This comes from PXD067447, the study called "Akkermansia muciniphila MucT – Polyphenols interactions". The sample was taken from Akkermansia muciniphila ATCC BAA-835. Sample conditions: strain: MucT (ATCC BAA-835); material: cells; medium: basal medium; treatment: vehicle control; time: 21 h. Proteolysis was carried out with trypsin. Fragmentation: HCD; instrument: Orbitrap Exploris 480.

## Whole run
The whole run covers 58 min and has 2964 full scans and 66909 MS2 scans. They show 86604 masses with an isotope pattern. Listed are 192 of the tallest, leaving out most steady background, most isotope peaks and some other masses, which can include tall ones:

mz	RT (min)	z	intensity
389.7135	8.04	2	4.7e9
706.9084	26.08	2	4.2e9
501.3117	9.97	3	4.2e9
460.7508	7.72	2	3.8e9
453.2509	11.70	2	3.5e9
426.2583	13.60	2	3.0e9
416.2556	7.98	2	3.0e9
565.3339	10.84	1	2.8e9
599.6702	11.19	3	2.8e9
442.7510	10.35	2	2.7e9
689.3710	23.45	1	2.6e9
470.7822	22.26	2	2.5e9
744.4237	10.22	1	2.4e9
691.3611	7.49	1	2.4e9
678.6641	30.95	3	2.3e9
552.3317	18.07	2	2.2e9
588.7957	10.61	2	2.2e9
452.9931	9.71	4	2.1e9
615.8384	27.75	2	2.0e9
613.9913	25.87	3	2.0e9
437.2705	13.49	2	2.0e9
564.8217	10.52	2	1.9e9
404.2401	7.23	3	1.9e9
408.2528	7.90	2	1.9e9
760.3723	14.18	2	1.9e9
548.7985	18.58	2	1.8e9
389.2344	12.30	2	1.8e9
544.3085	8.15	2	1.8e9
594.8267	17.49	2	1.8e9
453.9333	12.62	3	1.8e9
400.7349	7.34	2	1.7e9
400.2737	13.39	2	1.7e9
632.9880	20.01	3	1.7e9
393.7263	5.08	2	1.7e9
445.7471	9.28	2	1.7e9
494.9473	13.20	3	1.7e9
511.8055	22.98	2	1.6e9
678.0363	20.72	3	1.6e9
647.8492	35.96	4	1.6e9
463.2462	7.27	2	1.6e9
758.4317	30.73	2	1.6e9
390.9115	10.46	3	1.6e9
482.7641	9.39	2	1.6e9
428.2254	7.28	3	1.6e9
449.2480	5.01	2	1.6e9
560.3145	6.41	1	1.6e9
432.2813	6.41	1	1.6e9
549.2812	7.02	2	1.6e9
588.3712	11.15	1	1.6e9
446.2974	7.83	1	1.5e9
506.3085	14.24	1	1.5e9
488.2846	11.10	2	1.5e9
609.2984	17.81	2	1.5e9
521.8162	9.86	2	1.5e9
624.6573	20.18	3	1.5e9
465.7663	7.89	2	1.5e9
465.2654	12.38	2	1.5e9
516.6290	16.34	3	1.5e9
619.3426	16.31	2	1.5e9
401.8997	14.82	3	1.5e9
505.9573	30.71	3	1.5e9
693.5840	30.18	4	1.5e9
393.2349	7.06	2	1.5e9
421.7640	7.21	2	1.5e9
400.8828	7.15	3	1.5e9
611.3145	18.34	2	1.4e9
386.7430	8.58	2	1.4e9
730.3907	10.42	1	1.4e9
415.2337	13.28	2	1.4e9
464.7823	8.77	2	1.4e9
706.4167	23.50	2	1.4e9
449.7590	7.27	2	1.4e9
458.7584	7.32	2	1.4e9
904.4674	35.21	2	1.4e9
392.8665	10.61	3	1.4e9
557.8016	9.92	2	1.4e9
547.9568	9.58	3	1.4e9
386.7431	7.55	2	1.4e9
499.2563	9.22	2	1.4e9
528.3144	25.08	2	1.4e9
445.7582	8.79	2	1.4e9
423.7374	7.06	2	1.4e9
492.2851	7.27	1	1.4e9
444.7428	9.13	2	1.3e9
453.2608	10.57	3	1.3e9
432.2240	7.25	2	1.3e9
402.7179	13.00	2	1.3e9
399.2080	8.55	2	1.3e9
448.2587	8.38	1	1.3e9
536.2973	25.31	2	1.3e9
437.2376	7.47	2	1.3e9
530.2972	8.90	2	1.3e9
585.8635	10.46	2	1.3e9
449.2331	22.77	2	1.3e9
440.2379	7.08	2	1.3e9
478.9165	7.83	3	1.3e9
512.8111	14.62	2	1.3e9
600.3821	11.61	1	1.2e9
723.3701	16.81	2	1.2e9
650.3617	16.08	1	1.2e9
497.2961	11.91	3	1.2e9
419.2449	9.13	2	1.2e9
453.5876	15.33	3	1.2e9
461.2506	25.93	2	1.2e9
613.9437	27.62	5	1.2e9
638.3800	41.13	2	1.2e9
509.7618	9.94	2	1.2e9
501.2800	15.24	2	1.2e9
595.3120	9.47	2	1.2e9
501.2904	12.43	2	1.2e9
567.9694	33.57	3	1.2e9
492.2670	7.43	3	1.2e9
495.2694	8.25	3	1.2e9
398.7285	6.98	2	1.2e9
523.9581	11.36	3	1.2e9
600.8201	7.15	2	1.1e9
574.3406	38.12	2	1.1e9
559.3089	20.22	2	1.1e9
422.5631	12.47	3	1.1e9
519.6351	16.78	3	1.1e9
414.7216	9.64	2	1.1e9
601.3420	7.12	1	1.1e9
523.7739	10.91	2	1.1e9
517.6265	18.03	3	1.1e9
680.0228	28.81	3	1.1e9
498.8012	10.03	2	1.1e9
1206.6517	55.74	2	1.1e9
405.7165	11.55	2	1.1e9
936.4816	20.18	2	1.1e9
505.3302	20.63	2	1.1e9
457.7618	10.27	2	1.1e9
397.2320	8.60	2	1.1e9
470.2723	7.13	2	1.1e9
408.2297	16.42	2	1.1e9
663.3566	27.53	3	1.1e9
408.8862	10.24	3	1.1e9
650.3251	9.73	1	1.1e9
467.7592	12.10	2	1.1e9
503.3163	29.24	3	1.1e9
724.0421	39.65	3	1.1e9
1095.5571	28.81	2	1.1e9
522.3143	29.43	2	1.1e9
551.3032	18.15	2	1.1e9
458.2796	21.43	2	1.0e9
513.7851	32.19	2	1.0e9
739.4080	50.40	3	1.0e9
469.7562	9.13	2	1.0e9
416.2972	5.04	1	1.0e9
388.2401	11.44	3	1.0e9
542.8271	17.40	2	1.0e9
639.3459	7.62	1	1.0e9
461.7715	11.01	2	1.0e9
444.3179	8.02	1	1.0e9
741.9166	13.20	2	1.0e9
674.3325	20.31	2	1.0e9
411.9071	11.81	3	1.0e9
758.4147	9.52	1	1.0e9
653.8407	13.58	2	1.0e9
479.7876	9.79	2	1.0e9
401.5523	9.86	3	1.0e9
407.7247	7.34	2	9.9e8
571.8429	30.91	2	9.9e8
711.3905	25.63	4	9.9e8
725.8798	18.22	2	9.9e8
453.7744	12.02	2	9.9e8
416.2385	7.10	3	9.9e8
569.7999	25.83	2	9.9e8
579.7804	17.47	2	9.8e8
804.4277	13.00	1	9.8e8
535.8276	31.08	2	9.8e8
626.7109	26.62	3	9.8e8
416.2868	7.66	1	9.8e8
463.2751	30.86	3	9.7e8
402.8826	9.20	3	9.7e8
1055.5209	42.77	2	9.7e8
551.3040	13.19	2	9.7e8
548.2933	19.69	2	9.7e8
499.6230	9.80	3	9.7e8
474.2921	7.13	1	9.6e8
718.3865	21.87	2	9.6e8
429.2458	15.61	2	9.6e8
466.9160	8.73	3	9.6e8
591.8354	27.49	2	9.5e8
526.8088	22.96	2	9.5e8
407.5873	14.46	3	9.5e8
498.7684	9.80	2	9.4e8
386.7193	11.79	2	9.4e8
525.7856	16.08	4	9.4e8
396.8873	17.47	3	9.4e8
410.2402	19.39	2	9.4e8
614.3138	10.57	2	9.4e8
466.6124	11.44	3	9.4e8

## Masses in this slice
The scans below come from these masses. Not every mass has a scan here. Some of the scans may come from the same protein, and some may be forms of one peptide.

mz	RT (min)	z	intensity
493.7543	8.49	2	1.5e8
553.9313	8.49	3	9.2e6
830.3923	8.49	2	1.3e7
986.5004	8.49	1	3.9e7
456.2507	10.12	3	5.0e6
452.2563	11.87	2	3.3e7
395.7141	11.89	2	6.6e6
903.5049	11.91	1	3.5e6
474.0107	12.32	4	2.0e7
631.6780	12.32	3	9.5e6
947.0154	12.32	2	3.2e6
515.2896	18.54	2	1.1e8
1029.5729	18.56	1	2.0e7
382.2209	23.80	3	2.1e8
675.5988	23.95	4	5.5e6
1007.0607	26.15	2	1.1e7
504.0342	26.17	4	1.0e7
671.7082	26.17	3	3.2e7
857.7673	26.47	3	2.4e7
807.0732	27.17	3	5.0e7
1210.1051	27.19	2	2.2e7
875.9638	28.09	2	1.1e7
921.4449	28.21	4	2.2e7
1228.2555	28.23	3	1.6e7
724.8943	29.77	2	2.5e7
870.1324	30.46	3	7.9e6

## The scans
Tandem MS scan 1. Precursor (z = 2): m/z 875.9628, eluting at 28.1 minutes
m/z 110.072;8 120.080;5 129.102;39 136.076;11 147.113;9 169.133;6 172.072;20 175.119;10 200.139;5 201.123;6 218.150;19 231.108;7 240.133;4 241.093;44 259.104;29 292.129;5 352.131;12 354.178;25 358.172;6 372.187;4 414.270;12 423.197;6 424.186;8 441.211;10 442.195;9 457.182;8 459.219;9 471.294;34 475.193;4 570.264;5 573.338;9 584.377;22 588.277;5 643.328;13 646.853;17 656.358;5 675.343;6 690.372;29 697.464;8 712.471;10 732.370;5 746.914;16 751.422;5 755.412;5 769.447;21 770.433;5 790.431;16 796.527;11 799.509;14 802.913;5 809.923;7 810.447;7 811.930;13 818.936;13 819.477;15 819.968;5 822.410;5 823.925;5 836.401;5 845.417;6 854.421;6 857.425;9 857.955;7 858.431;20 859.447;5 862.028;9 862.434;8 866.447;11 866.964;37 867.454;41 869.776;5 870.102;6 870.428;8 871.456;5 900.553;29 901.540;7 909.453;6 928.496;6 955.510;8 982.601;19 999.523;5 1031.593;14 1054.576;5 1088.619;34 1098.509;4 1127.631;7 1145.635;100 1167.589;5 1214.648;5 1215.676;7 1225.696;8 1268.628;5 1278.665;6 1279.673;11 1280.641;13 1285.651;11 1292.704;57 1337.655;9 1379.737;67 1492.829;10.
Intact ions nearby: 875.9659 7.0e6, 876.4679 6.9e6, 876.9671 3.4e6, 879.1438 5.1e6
What each peak is: 147.113 (y1 +K) | 218.150 (y2 +A) | 414.270 (y4 +PV) | 471.294 (y5 +G) | 584.377 (y6 +L) | 712.471 (y7 +K) | 799.509 (y8 +S) | 900.553 (y9 +T) | 1031.593 (y10 +M) | 1088.619 (y11 +G) | 1145.635 (y12 +G) | 1292.704 (y13 +F) | 646.853 (y13++) | 1379.737 (y14 +S) | 690.372 (y14++) | 1492.829 (y15 +L) | 746.914 (y15++) | 790.431 (y16++ +S) | 818.936 (y17++ +G) | 172.072 (b2 +NG) | 259.104 (b3 +S) | 372.187 (b4 +L) | 459.219 (b5 +S) | 1280.641 (b13) | 1337.655 (b14 +G) | 802.913 (b17++ +PVA) | 129.102 (y1-H2O) | 200.139 (y2-H2O) | 201.123 (y2-NH3) | 1127.631 (y12-H2O) | 241.093 (b3-H2O) | 354.178 (b4-H2O) | 441.211 (b5-H2O) | 442.195 (b5-NH3) | 588.277 (b6-H2O) | 231.108 (a3) | 866.964 (p-H2O++) | 867.454 (p-NH3++) | 292.129 (internal SFG) | 120.080 (Imm-F)
Match: NGSLSFGGMTSKLGPVAK
Probability correct: 0.99
Close rivals: nothing close
From: Enterotoxin (Amuc_0216, B2UMB0)

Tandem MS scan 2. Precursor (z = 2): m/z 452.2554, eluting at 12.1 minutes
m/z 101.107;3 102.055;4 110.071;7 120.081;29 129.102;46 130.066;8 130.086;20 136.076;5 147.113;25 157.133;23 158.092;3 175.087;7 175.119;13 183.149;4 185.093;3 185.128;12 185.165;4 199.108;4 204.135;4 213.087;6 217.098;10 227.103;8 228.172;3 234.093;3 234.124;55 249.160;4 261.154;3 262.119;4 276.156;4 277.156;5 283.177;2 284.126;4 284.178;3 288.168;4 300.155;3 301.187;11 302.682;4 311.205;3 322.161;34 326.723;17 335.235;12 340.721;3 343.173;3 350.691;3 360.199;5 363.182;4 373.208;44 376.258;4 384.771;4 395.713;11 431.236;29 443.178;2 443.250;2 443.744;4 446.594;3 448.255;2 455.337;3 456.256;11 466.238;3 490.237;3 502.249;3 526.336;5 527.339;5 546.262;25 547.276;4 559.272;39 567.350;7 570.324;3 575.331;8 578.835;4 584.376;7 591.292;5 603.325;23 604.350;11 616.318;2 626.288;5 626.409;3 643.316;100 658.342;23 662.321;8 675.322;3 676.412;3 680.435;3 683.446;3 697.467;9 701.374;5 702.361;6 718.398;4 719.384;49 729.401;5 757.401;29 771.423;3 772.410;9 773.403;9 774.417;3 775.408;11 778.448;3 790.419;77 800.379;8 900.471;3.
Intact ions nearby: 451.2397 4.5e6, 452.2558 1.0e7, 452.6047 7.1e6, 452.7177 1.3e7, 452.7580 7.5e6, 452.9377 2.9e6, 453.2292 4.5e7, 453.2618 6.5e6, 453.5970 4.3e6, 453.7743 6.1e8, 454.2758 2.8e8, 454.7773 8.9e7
What each peak is: 147.113 (y1 +K) | 204.135 (y2 +G) | 301.187 (y3 +P) | 448.255 (y4 +F) | 302.682 (y5++ +R) | 719.384 (y6 +D) | 360.199 (y6++) | 790.419 (y7 +A) | 395.713 (y7++) | 185.128 (b2 +LA) | 300.155 (b3 +D) | 456.256 (b4 +R) | 603.325 (b5 +F) | 350.691 (b6++ +P) | 757.401 (b7 +G) | 129.102 (y1-H2O) | 130.086 (y1-NH3) | 283.177 (y3-H2O) | 701.374 (y6-H2O) | 702.361 (y6-NH3) | 772.410 (y7-H2O) | 157.133 (a2) | 575.331 (a5) | 729.401 (a7) | 443.250 (p-H2O++) | 443.744 (p-NH3++) | 343.173 (internal ADR) | 101.107 (Imm-K) | 120.081 (Imm-F)
Match: LADRFPGK
Probability correct: 0.99
Close rivals: nothing close
From: Enterotoxin (Amuc_0216, B2UMB0)
Likely co-fragmented peptide: KVKVEIVGEPEK/3 at m/z 452.27, with 228.172 (b2) | 276.156 (y2) | 373.208 (y3) | 455.337 (b4) | 502.249 (y4) | 559.272 (y5) | 584.376 (b5) | 658.342 (y6) | 771.423 (y7) | 900.471 (y8)

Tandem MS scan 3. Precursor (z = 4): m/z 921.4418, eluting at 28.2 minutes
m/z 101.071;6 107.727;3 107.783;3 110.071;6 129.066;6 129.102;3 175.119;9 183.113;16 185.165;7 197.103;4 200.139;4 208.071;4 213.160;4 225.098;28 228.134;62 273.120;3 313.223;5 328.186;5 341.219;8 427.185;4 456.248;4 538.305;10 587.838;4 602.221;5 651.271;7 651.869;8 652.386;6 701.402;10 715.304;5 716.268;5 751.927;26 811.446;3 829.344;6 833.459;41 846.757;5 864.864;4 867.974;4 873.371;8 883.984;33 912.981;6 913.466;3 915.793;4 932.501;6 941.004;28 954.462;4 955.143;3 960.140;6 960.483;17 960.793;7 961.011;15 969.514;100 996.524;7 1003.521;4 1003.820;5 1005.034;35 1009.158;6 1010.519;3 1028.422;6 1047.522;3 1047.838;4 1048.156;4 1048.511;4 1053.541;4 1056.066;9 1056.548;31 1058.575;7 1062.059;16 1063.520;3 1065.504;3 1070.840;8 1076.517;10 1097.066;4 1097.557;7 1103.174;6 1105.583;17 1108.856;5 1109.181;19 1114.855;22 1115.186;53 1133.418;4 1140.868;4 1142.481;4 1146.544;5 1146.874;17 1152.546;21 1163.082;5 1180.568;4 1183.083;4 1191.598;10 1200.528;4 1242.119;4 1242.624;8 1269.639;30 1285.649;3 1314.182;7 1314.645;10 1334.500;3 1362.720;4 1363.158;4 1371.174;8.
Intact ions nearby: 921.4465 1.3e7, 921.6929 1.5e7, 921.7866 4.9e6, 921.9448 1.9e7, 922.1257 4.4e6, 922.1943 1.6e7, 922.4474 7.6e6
What each peak is: 175.119 (y1 +R) | 538.305 (y9++) | 587.838 (y10++ +V) | 651.869 (y11++ +Q) | 701.402 (y12++ +V) | 751.927 (y13++ +T) | 833.459 (y14++ +Y) | 883.984 (y15++ +T) | 941.004 (y16++ +N) | 969.514 (y17++ +G) | 1005.034 (y18++ +A) | 1062.059 (y19++ +N) | 1105.583 (y20++ +S) | 1163.082 (y21++ +D) | 1191.598 (y22++ +G) | 1242.119 (y23++ +T) | 1285.649 (y24++ +S) | 1371.174 (y26++ +NG) | 960.140 (y27+++ +H) | 1009.158 (y28+++ +F) | 1076.517 (y30+++ +SD) | 1114.855 (y31+++ +D) | 1152.546 (y32+++ +L) | 129.066 (b2 +GA) | 228.134 (b3 +V) | 341.219 (b4 +L) | 456.248 (b5 +D) | 1200.528 (b12) | 873.371 (b18++) | 1058.575 (y9-NH3) | 932.501 (y16-NH3++) | 961.011 (y17-NH3++) | 996.524 (y18-NH3++) | 1053.541 (y19-NH3++) | 1097.066 (y20-NH3++) | 1183.083 (y22-NH3++) | 829.344 (b17-NH3++) | 864.864 (b18-NH3++) | 101.071 (a2) | 200.139 (a3) | 313.223 (a4) | 185.165 (internal VL-CO) | 213.160 (internal VL) | 273.120 (internal SNA) | 328.186 (internal VLD) | 110.071 (Imm-H) | 960.483 (y27+++ iso1) | 1115.186 (y31+++ iso1) | 1242.624 (y23++ iso1)
Match: GAVLDSDFHNGSTGDSNAGNTYTVQVPSRGNYILR
Probability correct: 0.99
Close rivals: nothing close
From: Enterotoxin (Amuc_0216, B2UMB0)

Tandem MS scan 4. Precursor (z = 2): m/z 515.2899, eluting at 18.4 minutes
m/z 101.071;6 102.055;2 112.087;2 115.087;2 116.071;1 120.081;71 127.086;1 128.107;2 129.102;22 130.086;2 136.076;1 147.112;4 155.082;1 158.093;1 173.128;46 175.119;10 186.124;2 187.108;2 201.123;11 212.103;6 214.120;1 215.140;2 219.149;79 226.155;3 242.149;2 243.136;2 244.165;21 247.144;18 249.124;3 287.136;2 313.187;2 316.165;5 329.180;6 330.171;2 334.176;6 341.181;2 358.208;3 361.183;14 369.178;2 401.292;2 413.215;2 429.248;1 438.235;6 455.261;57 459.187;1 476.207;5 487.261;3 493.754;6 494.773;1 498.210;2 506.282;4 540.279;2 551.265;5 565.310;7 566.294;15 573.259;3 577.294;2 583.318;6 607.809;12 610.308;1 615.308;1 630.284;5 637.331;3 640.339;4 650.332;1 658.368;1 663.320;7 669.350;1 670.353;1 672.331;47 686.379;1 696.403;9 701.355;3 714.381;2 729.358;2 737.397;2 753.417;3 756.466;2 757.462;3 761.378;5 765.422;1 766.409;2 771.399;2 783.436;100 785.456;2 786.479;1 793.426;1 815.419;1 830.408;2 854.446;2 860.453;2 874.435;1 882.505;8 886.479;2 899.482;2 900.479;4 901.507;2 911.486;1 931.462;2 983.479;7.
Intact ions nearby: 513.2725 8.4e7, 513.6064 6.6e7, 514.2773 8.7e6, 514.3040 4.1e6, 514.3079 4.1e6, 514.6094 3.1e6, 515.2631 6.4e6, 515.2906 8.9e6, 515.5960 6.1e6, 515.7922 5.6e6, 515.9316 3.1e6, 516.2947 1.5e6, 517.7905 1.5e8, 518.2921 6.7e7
What each peak is: 147.112 (y1 +K) | 244.165 (y2 +P) | 358.208 (y3 +N) | 455.261 (y4 +P) | 583.318 (y5 +Q) | 696.403 (y6 +L) | 783.436 (y7 +S) | 882.505 (y8 +V) | 247.144 (b2 +FV) | 334.176 (b3 +S) | 129.102 (y1-H2O) | 130.086 (y1-NH3) | 226.155 (y2-H2O) | 341.181 (y3-NH3) | 438.235 (y4-NH3) | 566.294 (y5-NH3) | 765.422 (y7-H2O) | 766.409 (y7-NH3) | 316.165 (b3-H2O) | 429.248 (b4-H2O) | 219.149 (a2) | 506.282 (p-H2O++) | 173.128 (internal SL-CO) | 187.108 (internal VS) | 201.123 (internal SL) | 212.103 (internal PN) | 242.149 (internal LQ) | 329.180 (internal SLQ) | 101.071 (Imm-Q) | 120.081 (Imm-F)
Match: FVSLQPNPK
Probability correct: 0.99
Close rivals: nothing close
From: Enterotoxin (Amuc_0216, B2UMB0)

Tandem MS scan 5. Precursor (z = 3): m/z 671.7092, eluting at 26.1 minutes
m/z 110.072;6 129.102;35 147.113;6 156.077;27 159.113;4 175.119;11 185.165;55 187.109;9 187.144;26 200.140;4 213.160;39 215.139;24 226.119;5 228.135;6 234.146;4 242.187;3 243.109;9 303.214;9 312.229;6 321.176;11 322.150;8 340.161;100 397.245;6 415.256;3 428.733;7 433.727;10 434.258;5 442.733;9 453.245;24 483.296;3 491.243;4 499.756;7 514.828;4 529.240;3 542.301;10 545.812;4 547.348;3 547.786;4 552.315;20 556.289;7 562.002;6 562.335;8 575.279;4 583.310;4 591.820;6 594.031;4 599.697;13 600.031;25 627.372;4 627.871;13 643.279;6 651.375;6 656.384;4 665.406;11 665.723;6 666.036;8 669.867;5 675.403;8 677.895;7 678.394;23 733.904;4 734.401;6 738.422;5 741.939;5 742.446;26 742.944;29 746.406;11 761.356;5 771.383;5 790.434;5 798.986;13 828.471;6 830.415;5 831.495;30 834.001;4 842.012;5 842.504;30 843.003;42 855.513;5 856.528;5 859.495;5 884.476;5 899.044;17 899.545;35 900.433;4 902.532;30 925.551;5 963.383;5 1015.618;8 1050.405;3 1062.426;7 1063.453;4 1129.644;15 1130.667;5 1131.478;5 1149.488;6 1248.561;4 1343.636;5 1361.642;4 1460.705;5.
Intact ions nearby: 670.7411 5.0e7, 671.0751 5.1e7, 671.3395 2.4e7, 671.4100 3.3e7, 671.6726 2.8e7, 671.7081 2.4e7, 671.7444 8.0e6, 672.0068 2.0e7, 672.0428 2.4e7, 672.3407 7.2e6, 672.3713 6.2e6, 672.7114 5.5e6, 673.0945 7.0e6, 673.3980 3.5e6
What each peak is: 147.113 (y1 +K) | 234.146 (y2 +S) | 321.176 (y3 +S) | 434.258 (y4 +L) | 547.348 (y5 +L) | 675.403 (y6 +Q) | 831.495 (y8 +GV) | 902.532 (y9 +A) | 1015.618 (y10 +L) | 1129.644 (y11 +N) | 742.944 (y14++ +NKL) | 828.471 (y16++ +GN) | 529.240 (b6) | 643.279 (b7 +N) | 322.150 (b7++) | 771.383 (b8 +K) | 442.733 (b9++ +L) | 499.756 (b10++ +N) | 556.289 (b11++ +L) | 591.820 (b12++ +A) | 669.867 (b14++ +GV) | 790.434 (b16++ +QL) | 129.102 (y1-H2O) | 340.161 (b4-H2O) | 433.727 (b9-H2O++) | 491.243 (b10-NH3++) | 547.786 (b11-NH3++) | 583.310 (b12-NH3++) | 666.036 (p-NH3+++) | 228.135 (internal AGV)
Match: GGDKGNNKLNLAGVQLLSSK
Probability correct: 0.99
Close rivals: nothing close
From: Enterotoxin (Amuc_0216, B2UMB0)

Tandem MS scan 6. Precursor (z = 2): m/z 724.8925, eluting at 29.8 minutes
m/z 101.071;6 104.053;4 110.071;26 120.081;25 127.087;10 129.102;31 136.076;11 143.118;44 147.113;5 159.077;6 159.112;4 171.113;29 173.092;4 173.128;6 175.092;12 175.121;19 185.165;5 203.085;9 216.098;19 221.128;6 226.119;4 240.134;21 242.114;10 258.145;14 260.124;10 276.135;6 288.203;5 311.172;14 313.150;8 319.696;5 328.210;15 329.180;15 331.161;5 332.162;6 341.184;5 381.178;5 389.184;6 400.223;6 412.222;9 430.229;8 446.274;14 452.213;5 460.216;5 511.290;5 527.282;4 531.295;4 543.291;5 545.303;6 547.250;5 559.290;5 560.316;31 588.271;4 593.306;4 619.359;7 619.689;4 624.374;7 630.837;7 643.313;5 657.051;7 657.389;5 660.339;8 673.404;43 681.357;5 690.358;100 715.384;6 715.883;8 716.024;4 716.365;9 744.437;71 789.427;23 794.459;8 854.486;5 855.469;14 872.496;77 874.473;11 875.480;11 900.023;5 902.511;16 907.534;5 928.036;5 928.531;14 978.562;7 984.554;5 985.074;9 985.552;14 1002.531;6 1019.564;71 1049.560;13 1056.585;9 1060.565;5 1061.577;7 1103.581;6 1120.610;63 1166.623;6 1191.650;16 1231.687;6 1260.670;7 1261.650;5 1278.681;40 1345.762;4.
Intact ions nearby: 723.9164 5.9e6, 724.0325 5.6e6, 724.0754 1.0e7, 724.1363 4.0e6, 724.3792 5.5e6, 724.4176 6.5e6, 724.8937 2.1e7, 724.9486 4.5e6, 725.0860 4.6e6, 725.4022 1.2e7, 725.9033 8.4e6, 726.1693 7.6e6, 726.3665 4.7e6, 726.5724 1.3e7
What each peak is: 175.121 (y1 +R) | 288.203 (y2 +L) | 446.274 (y4 +GT) | 560.316 (y5 +N) | 673.404 (y6 +L) | 744.437 (y7 +A) | 872.496 (y8 +Q) | 1019.564 (y9 +F) | 1120.610 (y10 +T) | 1191.650 (y11 +A) | 1278.681 (y12 +S) | 171.113 (b2 +AV) | 258.145 (b3 +S) | 329.180 (b4 +A) | 430.229 (b5 +T) | 543.291 (y5-NH3) | 854.486 (y8-H2O) | 855.469 (y8-NH3) | 1002.531 (y9-NH3) | 1103.581 (y10-NH3) | 1260.670 (y12-H2O) | 1261.650 (y12-NH3) | 630.837 (y12-H2O++) | 240.134 (b3-H2O) | 311.172 (b4-H2O) | 412.222 (b5-H2O) | 559.290 (b6-H2O) | 143.118 (a2) | 159.077 (internal SA) | 173.092 (internal AT) | 242.114 (internal SAT-H2O) | 260.124 (internal SAT) | 276.135 (internal FQ) | 101.071 (Imm-Q) | 120.081 (Imm-F)
Match: AVSATFQALNGTLR
Probability correct: 0.90
Close rivals: nothing close
From: Enterotoxin (Amuc_0216, B2UMB0)
Likely co-fragmented peptide: TNLAM(ox)LVPPASYR/2 at m/z 724.88, with 216.098 (b2) | 400.223 (b4) | 593.306 (y5) | 660.339 (b6) | 690.358 (y6) | 789.427 (y7) | 902.511 (y8)

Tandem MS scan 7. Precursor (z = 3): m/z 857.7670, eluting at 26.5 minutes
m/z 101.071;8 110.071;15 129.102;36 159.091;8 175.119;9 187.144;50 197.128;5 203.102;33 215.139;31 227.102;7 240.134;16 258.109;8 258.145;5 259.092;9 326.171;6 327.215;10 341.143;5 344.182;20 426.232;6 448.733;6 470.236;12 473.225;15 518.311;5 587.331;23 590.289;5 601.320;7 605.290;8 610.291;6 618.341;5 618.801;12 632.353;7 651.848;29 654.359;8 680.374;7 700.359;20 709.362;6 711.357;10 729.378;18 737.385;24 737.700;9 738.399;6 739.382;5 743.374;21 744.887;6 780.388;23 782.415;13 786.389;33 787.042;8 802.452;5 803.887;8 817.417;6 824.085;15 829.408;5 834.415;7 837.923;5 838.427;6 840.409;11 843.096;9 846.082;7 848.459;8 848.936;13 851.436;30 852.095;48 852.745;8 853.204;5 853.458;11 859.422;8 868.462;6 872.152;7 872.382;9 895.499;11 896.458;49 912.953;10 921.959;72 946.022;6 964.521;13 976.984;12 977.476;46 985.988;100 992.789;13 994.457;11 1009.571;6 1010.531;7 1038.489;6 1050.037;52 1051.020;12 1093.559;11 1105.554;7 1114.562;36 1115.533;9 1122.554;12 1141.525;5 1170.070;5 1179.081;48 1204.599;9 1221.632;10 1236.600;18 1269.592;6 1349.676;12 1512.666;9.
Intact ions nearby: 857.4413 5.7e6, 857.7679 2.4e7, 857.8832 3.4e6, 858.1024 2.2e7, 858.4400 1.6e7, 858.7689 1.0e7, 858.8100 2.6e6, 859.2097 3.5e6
What each peak is: 175.119 (y1 +R) | 618.341 (y5) | 587.331 (y10++) | 651.848 (y11++ +E) | 709.362 (y12++ +D) | 744.887 (y13++ +A) | 921.959 (y16++ +EPQ) | 985.988 (y17++ +Q) | 1050.037 (y18++ +K) | 1114.562 (y19++ +E) | 743.374 (y19+++) | 1179.081 (y20++ +E) | 786.389 (y20+++) | 824.085 (y21+++ +L) | 215.139 (b2 +TL) | 344.182 (b3 +E) | 473.225 (b4 +E) | 601.320 (b5 +K) | 729.378 (b6 +Q) | 1269.592 (b11) | 977.476 (b17++) | 700.359 (y12-H2O++) | 848.936 (y15-NH3++) | 912.953 (y16-H2O++) | 976.984 (y17-H2O++) | 1105.554 (y19-H2O++) | 1170.070 (y20-H2O++) | 197.128 (b2-H2O) | 326.171 (b3-H2O) | 840.409 (b7-H2O) | 187.144 (a2) | 852.095 (p-NH3+++) | 227.102 (internal EP) | 240.134 (internal EK-H2O) | 258.109 (internal QE) | 258.145 (internal EK) | 259.092 (internal EE) | 101.071 (Imm-Q) | 159.091 (Imm-W)
Match: TLEEKQEPQADESRLAQGLWSR
Probability correct: 0.99
Close rivals: nothing close
From: Enterotoxin (Amuc_0216, B2UMB0)

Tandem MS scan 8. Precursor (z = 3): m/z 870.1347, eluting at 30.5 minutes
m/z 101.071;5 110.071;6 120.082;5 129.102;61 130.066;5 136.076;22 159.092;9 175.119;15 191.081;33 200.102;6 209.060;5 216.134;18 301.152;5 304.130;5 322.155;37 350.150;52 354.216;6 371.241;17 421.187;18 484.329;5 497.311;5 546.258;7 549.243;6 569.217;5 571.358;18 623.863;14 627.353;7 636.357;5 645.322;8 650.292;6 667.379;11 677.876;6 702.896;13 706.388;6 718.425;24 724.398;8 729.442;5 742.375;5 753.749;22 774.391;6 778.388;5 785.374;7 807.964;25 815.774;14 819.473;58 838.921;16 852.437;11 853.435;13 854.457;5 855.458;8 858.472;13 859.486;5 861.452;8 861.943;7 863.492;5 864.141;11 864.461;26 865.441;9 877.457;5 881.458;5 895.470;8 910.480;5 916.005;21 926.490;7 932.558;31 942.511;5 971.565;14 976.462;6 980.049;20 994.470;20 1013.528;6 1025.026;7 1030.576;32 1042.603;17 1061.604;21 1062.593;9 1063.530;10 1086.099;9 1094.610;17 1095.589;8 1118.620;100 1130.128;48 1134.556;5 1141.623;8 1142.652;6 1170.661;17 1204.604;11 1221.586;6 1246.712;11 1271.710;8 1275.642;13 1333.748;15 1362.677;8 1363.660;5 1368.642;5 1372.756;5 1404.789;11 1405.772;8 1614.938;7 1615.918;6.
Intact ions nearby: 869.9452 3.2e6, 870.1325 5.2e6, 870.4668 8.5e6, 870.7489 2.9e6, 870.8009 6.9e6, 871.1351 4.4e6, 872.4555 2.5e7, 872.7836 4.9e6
What each peak is: 175.119 (y1 +R) | 371.241 (y3 +PV) | 484.329 (y4 +L) | 571.358 (y5 +S) | 718.425 (y6 +F) | 819.473 (y7 +T) | 932.558 (y8 +I) | 1061.604 (y9 +E) | 1118.620 (y10 +G) | 1246.712 (y11 +K) | 623.863 (y11++) | 1333.748 (y12 +S) | 667.379 (y12++) | 1404.789 (y13 +A) | 702.896 (y13++) | 1614.938 (y15 +PI) | 807.964 (y15++) | 916.005 (y17++ +SE) | 980.049 (y18++ +K) | 1030.576 (y19++ +T) | 1094.610 (y20++ +Q) | 1130.128 (y21++ +A) | 753.749 (y21+++) | 815.774 (y22+++ +W) | 350.150 (b2 +YW) | 421.187 (b3 +A) | 549.243 (b4 +Q) | 650.292 (b5 +T) | 778.388 (b6 +K) | 994.470 (b8 +SE) | 546.258 (b9++ +P) | 1204.604 (b10 +I) | 1275.642 (b11 +A) | 1362.677 (b12 +S) | 774.391 (b14++ +KG) | 838.921 (b15++ +E) | 895.470 (b16++ +I) | 354.216 (y3-NH3) | 863.492 (y16-H2O++) | 1086.099 (y20-NH3++) | 976.462 (b8-H2O) | 322.155 (a2) | 864.141 (p-H2O+++) | 864.461 (p-NH3+++) | 200.102 (internal AQ) | 216.134 (internal KS) | 301.152 (internal AQT) | 497.311 (internal PIASK) | 101.071 (Imm-Q) | 120.082 (Imm-F) | 136.076 (Imm-Y) | 159.092 (Imm-W)
Match: YWAQTKSEPIASKGEITFSLPVR
Probability correct: 0.99
Close rivals: nothing close
From: Enterotoxin (Amuc_0216, B2UMB0)
Likely co-fragmented peptide: ILARFQELAQTTGTSC/2 at m/z 869.94, with 209.060 (y2) | 729.442 (b6) | 971.565 (b8) | 1042.603 (b9) | 1170.661 (b10) | 1271.710 (b11) | 1372.756 (b12)

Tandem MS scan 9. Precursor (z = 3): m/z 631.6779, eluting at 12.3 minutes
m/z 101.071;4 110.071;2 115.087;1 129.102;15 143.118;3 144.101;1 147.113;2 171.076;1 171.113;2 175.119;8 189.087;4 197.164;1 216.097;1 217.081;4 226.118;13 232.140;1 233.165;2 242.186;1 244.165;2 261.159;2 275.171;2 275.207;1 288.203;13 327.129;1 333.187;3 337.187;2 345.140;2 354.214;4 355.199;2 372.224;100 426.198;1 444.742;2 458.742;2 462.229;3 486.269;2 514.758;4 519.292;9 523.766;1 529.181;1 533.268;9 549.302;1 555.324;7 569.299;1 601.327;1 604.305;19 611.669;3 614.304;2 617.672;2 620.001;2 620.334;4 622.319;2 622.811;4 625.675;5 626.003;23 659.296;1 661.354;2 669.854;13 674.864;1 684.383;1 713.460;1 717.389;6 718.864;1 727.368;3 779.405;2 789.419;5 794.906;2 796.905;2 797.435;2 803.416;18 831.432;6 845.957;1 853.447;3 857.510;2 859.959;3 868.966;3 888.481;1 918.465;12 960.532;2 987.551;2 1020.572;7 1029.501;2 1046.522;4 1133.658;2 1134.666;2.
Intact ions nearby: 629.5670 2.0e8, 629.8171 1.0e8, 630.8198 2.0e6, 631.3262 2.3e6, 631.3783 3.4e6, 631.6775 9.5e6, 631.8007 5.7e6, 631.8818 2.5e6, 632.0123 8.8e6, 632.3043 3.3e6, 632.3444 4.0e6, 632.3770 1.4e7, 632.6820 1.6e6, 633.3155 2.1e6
What each peak is: 175.119 (y1 +R) | 288.203 (y2 +L) | 601.327 (y9++) | 669.854 (y10++ +H) | 727.368 (y11++ +D) | 171.113 (b2 +AV) | 555.324 (b5 +LRD) | 458.742 (b8++ +HSH) | 674.864 (b11++ +YLR) | 803.416 (b13++ +QE) | 859.959 (b14++ +L) | 684.383 (y5-NH3) | 960.532 (y7-NH3) | 796.905 (y12-NH3++) | 853.447 (y13-NH3++) | 794.906 (b13-NH3++) | 143.118 (a2) | 625.675 (p-H2O+++) | 626.003 (p-NH3+++) | 101.071 (Imm-Q) | 110.071 (Imm-H)
Match: AVLRDHSHYLRQELR
Probability correct: 0.99
Close rivals: nothing close
From: Enterotoxin (Amuc_0216, B2UMB0)
Likely co-fragmented peptide: SEQSNLAAETGR/2 at m/z 631.80, with 217.081 (b2) | 232.140 (y2) | 333.187 (y3) | 345.140 (b3) | 462.229 (y4) | 533.268 (y5) | 604.305 (y6) | 659.296 (b6) | 717.389 (y7) | 831.432 (y8) | 918.465 (y9) | 1046.522 (y10)

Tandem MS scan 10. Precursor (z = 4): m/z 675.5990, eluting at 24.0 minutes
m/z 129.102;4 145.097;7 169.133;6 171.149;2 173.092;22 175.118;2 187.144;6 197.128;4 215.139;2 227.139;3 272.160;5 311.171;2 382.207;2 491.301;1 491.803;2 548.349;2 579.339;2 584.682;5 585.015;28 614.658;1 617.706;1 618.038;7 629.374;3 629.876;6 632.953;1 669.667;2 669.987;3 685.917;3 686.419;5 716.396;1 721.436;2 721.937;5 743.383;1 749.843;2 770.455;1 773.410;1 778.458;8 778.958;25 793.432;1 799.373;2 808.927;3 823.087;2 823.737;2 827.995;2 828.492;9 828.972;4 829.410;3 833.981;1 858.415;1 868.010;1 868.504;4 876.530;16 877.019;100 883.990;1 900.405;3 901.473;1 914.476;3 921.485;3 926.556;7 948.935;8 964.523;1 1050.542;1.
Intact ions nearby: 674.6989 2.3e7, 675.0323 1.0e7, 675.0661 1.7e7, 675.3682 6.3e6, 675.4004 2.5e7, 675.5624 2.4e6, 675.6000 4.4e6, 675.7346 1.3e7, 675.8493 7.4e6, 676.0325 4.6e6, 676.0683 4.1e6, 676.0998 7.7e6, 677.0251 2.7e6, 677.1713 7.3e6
Against scan 7, the neutral mass is about 128.09 Da heavier. Shared peaks include scan 7's b2. Moved by the same mass, divided by the ion's charge: scan 7's y12++ to 773.410 (y13++ here), y13++ to 808.927 (y14++ here).
What each peak is: 773.410 (y13++) | 808.927 (y14++ +A) | 921.485 (y16++ +PQ) | 614.658 (y16+++) | 215.139 (b2 +TL) | 858.415 (b7) | 129.102 (y1-H2O) | 197.128 (b2-H2O) | 187.144 (a2)
Match: TLEEKQEPQADESRLAQGLWSRK
Probability correct: 0.60
Close rivals: something unlisted, probability 0.40
From: Enterotoxin (Amuc_0216, B2UMB0), if the peptide is right

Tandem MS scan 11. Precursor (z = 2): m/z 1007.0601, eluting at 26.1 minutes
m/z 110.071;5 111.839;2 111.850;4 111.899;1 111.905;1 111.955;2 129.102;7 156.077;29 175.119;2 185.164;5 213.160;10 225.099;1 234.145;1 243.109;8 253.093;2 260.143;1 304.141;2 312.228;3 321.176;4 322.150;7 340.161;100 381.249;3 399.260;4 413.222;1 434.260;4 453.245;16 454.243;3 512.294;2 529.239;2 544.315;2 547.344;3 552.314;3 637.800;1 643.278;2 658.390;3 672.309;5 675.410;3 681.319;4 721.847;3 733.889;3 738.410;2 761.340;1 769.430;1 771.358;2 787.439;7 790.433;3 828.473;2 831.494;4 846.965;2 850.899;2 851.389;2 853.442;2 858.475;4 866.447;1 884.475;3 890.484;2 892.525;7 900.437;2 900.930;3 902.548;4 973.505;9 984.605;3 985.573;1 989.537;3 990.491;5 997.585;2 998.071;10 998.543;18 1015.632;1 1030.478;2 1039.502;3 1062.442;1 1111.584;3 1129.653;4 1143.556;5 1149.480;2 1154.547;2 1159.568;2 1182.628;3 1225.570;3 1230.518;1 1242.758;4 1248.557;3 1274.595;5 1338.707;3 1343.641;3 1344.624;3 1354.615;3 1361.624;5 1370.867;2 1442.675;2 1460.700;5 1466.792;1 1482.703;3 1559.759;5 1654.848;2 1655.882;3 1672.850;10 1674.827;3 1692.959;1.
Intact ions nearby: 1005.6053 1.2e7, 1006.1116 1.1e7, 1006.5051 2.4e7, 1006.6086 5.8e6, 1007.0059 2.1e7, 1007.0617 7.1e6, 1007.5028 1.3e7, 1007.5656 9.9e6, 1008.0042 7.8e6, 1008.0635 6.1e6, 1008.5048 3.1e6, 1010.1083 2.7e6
The same neutral mass as scan 5, at another charge and at about the same time. Shared peaks include that scan's y4, y5, y6, y8, y9, y10, y11 and y16++.
What each peak is: 234.145 (y2 +SK) | 321.176 (y3 +S) | 434.260 (y4 +L) | 547.344 (y5 +L) | 675.410 (y6 +Q) | 831.494 (y8 +GV) | 902.548 (y9 +A) | 1015.632 (y10 +L) | 1129.653 (y11 +N) | 1242.758 (y12 +L) | 828.473 (y16++) | 892.525 (y17++ +K) | 529.239 (b6) | 643.278 (b7 +N) | 884.475 (b9 +KL) | 1111.584 (b11 +NL) | 1182.628 (b12 +A) | 1338.707 (b14 +GV) | 1466.792 (b15 +Q) | 733.889 (b15++) | 790.433 (b16++ +L) | 1692.959 (b17 +L) | 846.965 (b17++) | 890.484 (b18++ +S) | 129.102 (y1-H2O) | 997.585 (y10-H2O) | 340.161 (b4-H2O) | 866.447 (b9-H2O) | 998.071 (p-H2O++) | 998.543 (p-NH3++)
Match: GGDKGNNKLNLAGVQLLSSK
Probability correct: 0.99
Close rivals: nothing close
From: Enterotoxin (Amuc_0216, B2UMB0)
Likely co-fragmented peptide: VIVSMKEADGEDSVVIPSH/2 at m/z 1006.50, with 156.077 (y1) | 213.160 (b2) | 243.109 (y2) | 312.228 (b3) | 399.260 (b4) | 453.245 (y4) | 552.314 (y5) | 738.410 (y7) | 787.439 (b7) | 853.442 (y8) | 858.475 (b8) | 973.505 (b9) | 1039.502 (y10) | 1159.568 (b11) | 1225.570 (y12) | 1274.595 (b12) | 1354.615 (y13) | 1361.624 (b13) | 1460.700 (b14) | 1482.703 (y14) | 1559.759 (b15) | 1672.850 (b16)

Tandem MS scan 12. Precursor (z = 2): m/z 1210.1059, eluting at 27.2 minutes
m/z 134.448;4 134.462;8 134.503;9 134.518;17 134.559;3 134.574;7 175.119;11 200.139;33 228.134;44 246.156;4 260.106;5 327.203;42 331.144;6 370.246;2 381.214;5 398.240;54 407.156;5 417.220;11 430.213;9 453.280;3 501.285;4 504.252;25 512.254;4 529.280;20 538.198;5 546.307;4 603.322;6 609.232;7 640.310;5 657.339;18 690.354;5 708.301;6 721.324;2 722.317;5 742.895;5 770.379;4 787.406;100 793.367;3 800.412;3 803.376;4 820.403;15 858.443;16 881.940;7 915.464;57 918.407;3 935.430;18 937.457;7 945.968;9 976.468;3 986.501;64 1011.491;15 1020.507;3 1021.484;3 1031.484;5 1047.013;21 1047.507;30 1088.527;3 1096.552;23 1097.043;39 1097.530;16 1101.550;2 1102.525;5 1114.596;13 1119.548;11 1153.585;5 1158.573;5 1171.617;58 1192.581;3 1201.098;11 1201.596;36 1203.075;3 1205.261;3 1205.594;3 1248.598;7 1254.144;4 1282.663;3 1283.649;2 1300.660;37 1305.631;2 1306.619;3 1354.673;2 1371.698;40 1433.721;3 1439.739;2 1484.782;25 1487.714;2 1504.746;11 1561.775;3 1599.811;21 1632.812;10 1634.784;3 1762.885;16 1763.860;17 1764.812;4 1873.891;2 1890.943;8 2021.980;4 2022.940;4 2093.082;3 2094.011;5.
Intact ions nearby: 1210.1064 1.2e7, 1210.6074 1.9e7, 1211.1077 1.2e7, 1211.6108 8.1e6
What each peak is: 175.119 (y1 +R) | 246.156 (y2 +A) | 417.220 (y4 +GN) | 504.252 (y5 +S) | 603.322 (y6 +V) | 690.354 (y7 +S) | 787.406 (y8 +P) | 858.443 (y9 +A) | 915.464 (y10 +G) | 986.501 (y11 +A) | 1114.596 (y12 +K) | 1171.617 (y13 +G) | 1300.660 (y14 +E) | 1371.698 (y15 +A) | 1484.782 (y16 +L) | 742.895 (y16++) | 1599.811 (y17 +D) | 800.412 (y17++) | 1762.885 (y18 +Y) | 881.940 (y18++) | 1890.943 (y19 +Q) | 945.968 (y19++) | 2021.980 (y20 +M) | 1011.491 (y20++) | 1047.013 (y21++ +A) | 228.134 (b2 +NI) | 327.203 (b3 +V) | 398.240 (b4 +A) | 529.280 (b5 +M) | 657.339 (b6 +Q) | 820.403 (b7 +Y) | 935.430 (b8 +D) | 1119.548 (b10 +LA) | 1248.598 (b11 +E) | 1433.721 (b13 +GK) | 1504.746 (b14 +A) | 1561.775 (b15 +G) | 1632.812 (b16 +A) | 770.379 (y8-NH3) | 1354.673 (y15-NH3) | 1873.891 (y19-NH3) | 937.457 (y19-NH3++) | 381.214 (b4-NH3) | 512.254 (b5-NH3) | 640.310 (b6-NH3) | 803.376 (b7-NH3) | 918.407 (b8-NH3) | 1031.484 (b9-NH3) | 1101.550 (b10-H2O) | 1102.525 (b10-NH3) | 1487.714 (b14-NH3) | 200.139 (a2) | 370.246 (a4) | 501.285 (a5) | 1201.098 (p-H2O++) | 1201.596 (p-NH3++) | 260.106 (internal MQ) | 331.144 (internal AMQ) | 407.156 (internal QYD) | 430.213 (internal VAMQ) | 538.198 (internal MQYD) | 1047.507 (y21++ iso1)
Match: NIVAMQYDLAEGKAGAPSVSGNAR
Probability correct: 0.99
Close rivals: nothing close
From: Enterotoxin (Amuc_0216, B2UMB0)

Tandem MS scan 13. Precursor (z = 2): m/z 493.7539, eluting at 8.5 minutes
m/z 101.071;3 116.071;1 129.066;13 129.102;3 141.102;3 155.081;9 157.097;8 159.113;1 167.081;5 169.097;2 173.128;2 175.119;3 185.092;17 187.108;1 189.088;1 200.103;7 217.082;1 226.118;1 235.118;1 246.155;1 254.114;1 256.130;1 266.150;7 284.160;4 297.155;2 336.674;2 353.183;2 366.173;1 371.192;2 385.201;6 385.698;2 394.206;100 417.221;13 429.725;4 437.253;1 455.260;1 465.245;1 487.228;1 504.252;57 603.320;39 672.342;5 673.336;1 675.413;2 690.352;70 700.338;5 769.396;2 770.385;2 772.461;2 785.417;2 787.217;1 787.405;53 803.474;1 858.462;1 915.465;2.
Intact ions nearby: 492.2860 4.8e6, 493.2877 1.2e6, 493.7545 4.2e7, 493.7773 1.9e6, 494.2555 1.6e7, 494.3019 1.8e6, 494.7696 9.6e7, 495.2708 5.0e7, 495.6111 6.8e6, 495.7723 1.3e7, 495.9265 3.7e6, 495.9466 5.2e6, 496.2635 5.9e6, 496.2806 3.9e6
Relative to scan 12, the neutral mass is about 1432.70 Da lighter. The peaks in common include that scan's y1, y2, y4, y5, y6, y7, y8 and y10. Moved by the same mass: that scan's b15 to 129.066 (b2 here), b16 to 200.103 (b3 here).
What each peak is: 175.119 (y1 +R) | 246.155 (y2 +A) | 417.221 (y4 +GN) | 504.252 (y5 +S) | 603.320 (y6 +V) | 690.352 (y7 +S) | 787.405 (y8 +P) | 394.206 (y8++) | 429.725 (y9++ +A) | 915.465 (y10 +G) | 129.066 (b2 +AG) | 200.103 (b3 +A) | 297.155 (b4 +P) | 487.228 (y5-NH3) | 672.342 (y7-H2O) | 336.674 (y7-H2O++) | 769.396 (y8-H2O) | 770.385 (y8-NH3) | 385.201 (y8-H2O++) | 366.173 (b5-H2O) | 465.245 (b6-H2O) | 101.071 (a2) | 141.102 (internal AP-CO) | 157.097 (internal PS-CO) | 159.113 (internal SV-CO) | 167.081 (internal PS-H2O) | 169.097 (internal AP) | 185.092 (internal PS) | 187.108 (internal SV) | 226.118 (internal GAP) | 256.130 (internal APS) | 266.150 (internal PSV-H2O) | 284.160 (internal PSV) | 371.192 (internal PSVS)
Match: AGAPSVSGNAR
Probability correct: 0.99
Close rivals: nothing close
From: Enterotoxin (Amuc_0216, B2UMB0)

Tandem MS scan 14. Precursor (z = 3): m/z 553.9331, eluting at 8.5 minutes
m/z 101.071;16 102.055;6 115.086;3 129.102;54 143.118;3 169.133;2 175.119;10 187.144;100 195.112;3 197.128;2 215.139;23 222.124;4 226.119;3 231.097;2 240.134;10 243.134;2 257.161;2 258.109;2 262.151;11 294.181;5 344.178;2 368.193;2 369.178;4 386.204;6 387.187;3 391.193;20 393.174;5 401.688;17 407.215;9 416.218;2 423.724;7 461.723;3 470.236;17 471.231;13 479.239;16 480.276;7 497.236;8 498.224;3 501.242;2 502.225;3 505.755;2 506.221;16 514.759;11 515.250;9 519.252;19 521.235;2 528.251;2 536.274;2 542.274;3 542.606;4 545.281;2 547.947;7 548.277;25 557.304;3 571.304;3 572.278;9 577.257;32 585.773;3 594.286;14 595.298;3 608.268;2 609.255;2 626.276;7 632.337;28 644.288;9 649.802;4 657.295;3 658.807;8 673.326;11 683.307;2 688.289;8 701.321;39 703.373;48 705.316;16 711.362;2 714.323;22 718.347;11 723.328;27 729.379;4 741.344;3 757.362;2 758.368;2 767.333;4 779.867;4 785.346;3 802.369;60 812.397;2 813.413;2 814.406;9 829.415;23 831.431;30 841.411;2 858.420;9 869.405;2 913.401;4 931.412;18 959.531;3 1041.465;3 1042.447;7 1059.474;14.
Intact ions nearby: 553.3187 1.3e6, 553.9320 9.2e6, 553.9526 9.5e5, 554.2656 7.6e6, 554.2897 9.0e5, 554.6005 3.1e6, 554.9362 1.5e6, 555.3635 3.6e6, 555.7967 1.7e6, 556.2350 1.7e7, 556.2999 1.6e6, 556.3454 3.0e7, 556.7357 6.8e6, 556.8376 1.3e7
Against scan 7, the neutral mass is about 911.50 Da lighter. The peaks in common include that scan's b2, b3, b6 and y1. Moved by the same mass, divided by the ion's charge: that scan's y18++ to 594.286 (y10++ here), y19++ to 658.807 (y11++ here), y20++ to 723.328 (y12++ here).
What each peak is: 175.119 (y1 +R) | 262.151 (y2 +S) | 391.193 (y3 +E) | 506.221 (y4 +D) | 577.257 (y5 +A) | 705.316 (y6 +Q) | 802.369 (y7 +P) | 401.688 (y7++) | 931.412 (y8 +E) | 1059.474 (y9 +Q) | 594.286 (y10++ +K) | 658.807 (y11++ +E) | 723.328 (y12++ +E) | 779.867 (y13++ +L) | 215.139 (b2 +TL) | 344.178 (b3 +E) | 729.379 (b6 +EKQ) | 858.420 (b7 +E) | 542.274 (b9++ +PQ) | 688.289 (y6-NH3) | 785.346 (y7-NH3) | 393.174 (y7-NH3++) | 913.401 (y8-H2O) | 1041.465 (y9-H2O) | 1042.447 (y9-NH3) | 521.235 (y9-H2O++) | 585.773 (y10-NH3++) | 649.802 (y11-H2O++) | 714.323 (y12-H2O++) | 197.128 (b2-H2O) | 711.362 (b6-H2O) | 187.144 (a2) | 226.119 (internal PQ) | 243.134 (internal LE) | 257.161 (internal KQ) | 258.109 (internal QE) | 368.193 (internal EKQ-H2O) | 369.178 (internal EEK-H2O) | 386.204 (internal EKQ) | 387.187 (internal EEK) | 515.250 (internal EEKQ) | 101.071 (Imm-Q) | 102.055 (Imm-E)
Match: TLEEKQEPQADESR
Probability correct: 0.99
Close rivals: nothing close
From: Enterotoxin (Amuc_0216, B2UMB0)
Likely co-fragmented peptide: RNAETEKQALQSER/3 at m/z 553.95, with 471.231 (b4) | 519.252 (y4) | 572.278 (b5) | 632.337 (y5) | 701.321 (b6) | 703.373 (y6) | 829.415 (b7) | 831.431 (y7) | 959.531 (y8)

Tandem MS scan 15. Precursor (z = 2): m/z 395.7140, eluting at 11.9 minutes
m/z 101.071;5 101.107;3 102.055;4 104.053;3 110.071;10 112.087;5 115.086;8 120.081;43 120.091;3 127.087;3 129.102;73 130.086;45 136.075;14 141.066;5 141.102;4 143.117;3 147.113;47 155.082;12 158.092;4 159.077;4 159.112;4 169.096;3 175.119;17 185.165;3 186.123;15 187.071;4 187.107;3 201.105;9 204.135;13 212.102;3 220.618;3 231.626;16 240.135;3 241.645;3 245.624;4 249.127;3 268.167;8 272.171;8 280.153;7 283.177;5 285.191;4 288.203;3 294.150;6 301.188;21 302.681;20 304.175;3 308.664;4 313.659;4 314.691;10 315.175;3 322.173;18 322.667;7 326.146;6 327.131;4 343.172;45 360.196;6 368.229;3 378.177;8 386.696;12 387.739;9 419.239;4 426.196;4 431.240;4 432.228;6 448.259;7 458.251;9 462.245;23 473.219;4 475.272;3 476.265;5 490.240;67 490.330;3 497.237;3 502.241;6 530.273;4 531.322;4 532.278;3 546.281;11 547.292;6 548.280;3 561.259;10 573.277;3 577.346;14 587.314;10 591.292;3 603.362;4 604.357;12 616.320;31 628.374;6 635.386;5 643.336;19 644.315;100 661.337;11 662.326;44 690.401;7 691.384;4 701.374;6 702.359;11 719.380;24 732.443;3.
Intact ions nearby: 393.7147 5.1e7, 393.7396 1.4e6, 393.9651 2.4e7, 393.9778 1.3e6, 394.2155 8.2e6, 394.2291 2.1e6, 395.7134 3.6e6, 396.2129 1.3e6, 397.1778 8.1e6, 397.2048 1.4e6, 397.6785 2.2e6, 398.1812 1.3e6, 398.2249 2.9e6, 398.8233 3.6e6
Against scan 2, the neutral mass is about 113.08 Da lighter. The two peak together, so the shorter may have broken off the longer in the ion source. Recurring here: that scan's y1, y2, y3, y4, y5++, y6 and y6++. Moved by the same mass, divided by the ion's charge: that scan's b3 to 187.071 (b2 here), b4 to 343.172 (b3 here), b5 to 490.240 (b4 here), b6++ to 294.150 (b5++ here), b7 to 644.315 (b6 here).
What each peak is: 147.113 (y1 +K) | 204.135 (y2 +G) | 301.188 (y3 +P) | 448.259 (y4 +F) | 604.357 (y5 +R) | 302.681 (y5++) | 719.380 (y6 +D) | 360.196 (y6++) | 187.071 (b2 +AD) | 343.172 (b3 +R) | 490.240 (b4 +F) | 245.624 (b4++) | 294.150 (b5++ +P) | 644.315 (b6 +G) | 129.102 (y1-H2O) | 130.086 (y1-NH3) | 186.123 (y2-H2O) | 187.107 (y2-NH3) | 283.177 (y3-H2O) | 701.374 (y6-H2O) | 702.359 (y6-NH3) | 326.146 (b3-NH3) | 473.219 (b4-NH3) | 313.659 (b6-H2O++) | 159.077 (a2) | 315.175 (a3) | 462.245 (a4) | 616.320 (a6) | 127.087 (internal PG-CO) | 155.082 (internal PG) | 304.175 (internal RF) | 458.251 (internal RFPG) | 101.107 (Imm-K) | 112.087 (Imm-R-NH3) | 120.081 (Imm-F)
Match: ADRFPGK
Probability correct: 0.99
Close rivals: nothing close
From: Enterotoxin (Amuc_0216, B2UMB0)

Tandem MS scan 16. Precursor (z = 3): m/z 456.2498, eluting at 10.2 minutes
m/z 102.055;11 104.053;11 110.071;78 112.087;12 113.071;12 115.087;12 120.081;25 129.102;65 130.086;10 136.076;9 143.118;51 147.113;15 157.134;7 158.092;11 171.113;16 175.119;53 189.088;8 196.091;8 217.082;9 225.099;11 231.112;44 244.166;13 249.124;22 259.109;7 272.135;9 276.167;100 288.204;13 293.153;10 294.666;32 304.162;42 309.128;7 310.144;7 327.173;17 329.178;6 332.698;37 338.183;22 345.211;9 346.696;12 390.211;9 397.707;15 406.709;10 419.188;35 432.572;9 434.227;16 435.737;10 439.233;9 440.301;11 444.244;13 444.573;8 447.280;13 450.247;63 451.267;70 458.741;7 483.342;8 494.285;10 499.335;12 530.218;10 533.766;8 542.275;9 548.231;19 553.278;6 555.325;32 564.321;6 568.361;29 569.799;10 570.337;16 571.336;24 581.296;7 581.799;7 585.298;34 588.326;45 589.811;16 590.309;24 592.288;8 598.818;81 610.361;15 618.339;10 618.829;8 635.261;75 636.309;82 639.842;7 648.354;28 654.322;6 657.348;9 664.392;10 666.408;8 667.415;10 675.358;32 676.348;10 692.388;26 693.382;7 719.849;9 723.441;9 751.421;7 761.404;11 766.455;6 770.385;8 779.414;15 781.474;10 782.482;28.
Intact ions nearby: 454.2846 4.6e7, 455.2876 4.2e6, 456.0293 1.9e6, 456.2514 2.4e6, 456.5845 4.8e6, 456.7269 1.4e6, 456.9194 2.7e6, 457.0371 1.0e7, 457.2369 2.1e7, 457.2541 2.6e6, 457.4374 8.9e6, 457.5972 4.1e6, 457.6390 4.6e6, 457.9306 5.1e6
Against scan 9, this peptide measures about 526.28 Da lighter. Recurring here: scan 9's b2, b5, b8++, y1 and y2. Shifted by that mass, divided by the ion's charge: scan 9's y9++ to 338.183 (y5++ here), y10++ to 406.709 (y6++ here).
What each peak is: 175.119 (y1 +R) | 288.204 (y2 +L) | 451.267 (y3 +Y) | 588.326 (y4 +H) | 294.666 (y4++) | 675.358 (y5 +S) | 338.183 (y5++) | 406.709 (y6++ +H) | 542.275 (y8++ +RD) | 598.818 (y9++ +L) | 648.354 (y10++ +V) | 432.572 (y10+++) | 171.113 (b2 +AV) | 440.301 (b4 +LR) | 555.325 (b5 +D) | 692.388 (b6 +H) | 346.696 (b6++) | 779.414 (b7 +S) | 390.211 (b7++) | 458.741 (b8++ +H) | 158.092 (y1-NH3) | 657.348 (y5-H2O) | 329.178 (y5-H2O++) | 397.707 (y6-H2O++) | 533.766 (y8-NH3++) | 589.811 (y9-H2O++) | 590.309 (y9-NH3++) | 639.842 (y10-NH3++) | 761.404 (b7-H2O) | 143.118 (a2) | 664.392 (a6) | 751.421 (a7) | 450.247 (p-H2O+++) | 225.099 (internal HS) | 272.135 (internal RD) | 110.071 (Imm-H) | 112.087 (Imm-R-NH3) | 136.076 (Imm-Y)
Match: AVLRDHSHYLR
Probability correct: 0.99
Close rivals: nothing close
From: Enterotoxin (Amuc_0216, B2UMB0)

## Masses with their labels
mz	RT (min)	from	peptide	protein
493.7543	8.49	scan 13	AGAPSVSGNAR	Enterotoxin (B2UMB0)
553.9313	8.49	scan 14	TLEEKQEPQADESR	Enterotoxin (B2UMB0)
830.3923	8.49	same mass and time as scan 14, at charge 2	TLEEKQEPQADESR	Enterotoxin (B2UMB0)
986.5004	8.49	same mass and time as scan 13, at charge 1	AGAPSVSGNAR	Enterotoxin (B2UMB0)
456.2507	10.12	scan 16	AVLRDHSHYLR	Enterotoxin (B2UMB0)
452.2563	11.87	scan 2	LADRFPGK	Enterotoxin (B2UMB0)
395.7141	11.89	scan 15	ADRFPGK	Enterotoxin (B2UMB0)
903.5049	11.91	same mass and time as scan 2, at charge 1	LADRFPGK	Enterotoxin (B2UMB0)
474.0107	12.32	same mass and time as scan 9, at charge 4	AVLRDHSHYLRQELR	Enterotoxin (B2UMB0)
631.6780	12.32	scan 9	AVLRDHSHYLRQELR	Enterotoxin (B2UMB0)
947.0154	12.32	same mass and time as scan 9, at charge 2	AVLRDHSHYLRQELR	Enterotoxin (B2UMB0)
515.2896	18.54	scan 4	FVSLQPNPK	Enterotoxin (B2UMB0)
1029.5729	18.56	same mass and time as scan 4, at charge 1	FVSLQPNPK	Enterotoxin (B2UMB0)
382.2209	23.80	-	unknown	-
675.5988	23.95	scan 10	TLEEKQEPQADESRLAQGLWSRK (uncertain)	Enterotoxin (B2UMB0), if the peptide is right
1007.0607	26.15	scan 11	GGDKGNNKLNLAGVQLLSSK	Enterotoxin (B2UMB0)
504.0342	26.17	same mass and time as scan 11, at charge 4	GGDKGNNKLNLAGVQLLSSK	Enterotoxin (B2UMB0)
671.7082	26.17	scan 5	GGDKGNNKLNLAGVQLLSSK	Enterotoxin (B2UMB0)
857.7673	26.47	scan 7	TLEEKQEPQADESRLAQGLWSR	Enterotoxin (B2UMB0)
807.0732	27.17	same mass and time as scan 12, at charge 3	NIVAMQYDLAEGKAGAPSVSGNAR	Enterotoxin (B2UMB0)
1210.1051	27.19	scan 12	NIVAMQYDLAEGKAGAPSVSGNAR	Enterotoxin (B2UMB0)
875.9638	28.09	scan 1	NGSLSFGGMTSKLGPVAK	Enterotoxin (B2UMB0)
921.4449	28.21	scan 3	GAVLDSDFHNGSTGDSNAGNTYTVQVPSRGNYILR	Enterotoxin (B2UMB0)
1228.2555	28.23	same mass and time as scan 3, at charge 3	GAVLDSDFHNGSTGDSNAGNTYTVQVPSRGNYILR	Enterotoxin (B2UMB0)
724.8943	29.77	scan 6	AVSATFQALNGTLR	Enterotoxin (B2UMB0)
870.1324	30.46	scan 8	YWAQTKSEPIASKGEITFSLPVR	Enterotoxin (B2UMB0)

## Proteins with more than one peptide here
- Scans 1, 2, 3, 4, 5, 6, 7, 8, 9, 11, 12, 13, 14, 15 and 16: 14 peptides of Enterotoxin (Amuc_0216, B2UMB0). These scans cover residues 58-75, 103-111, 115-136, 141-155, 166-189 and 276-375 of its 845 residues. Scan 10 may belong here too.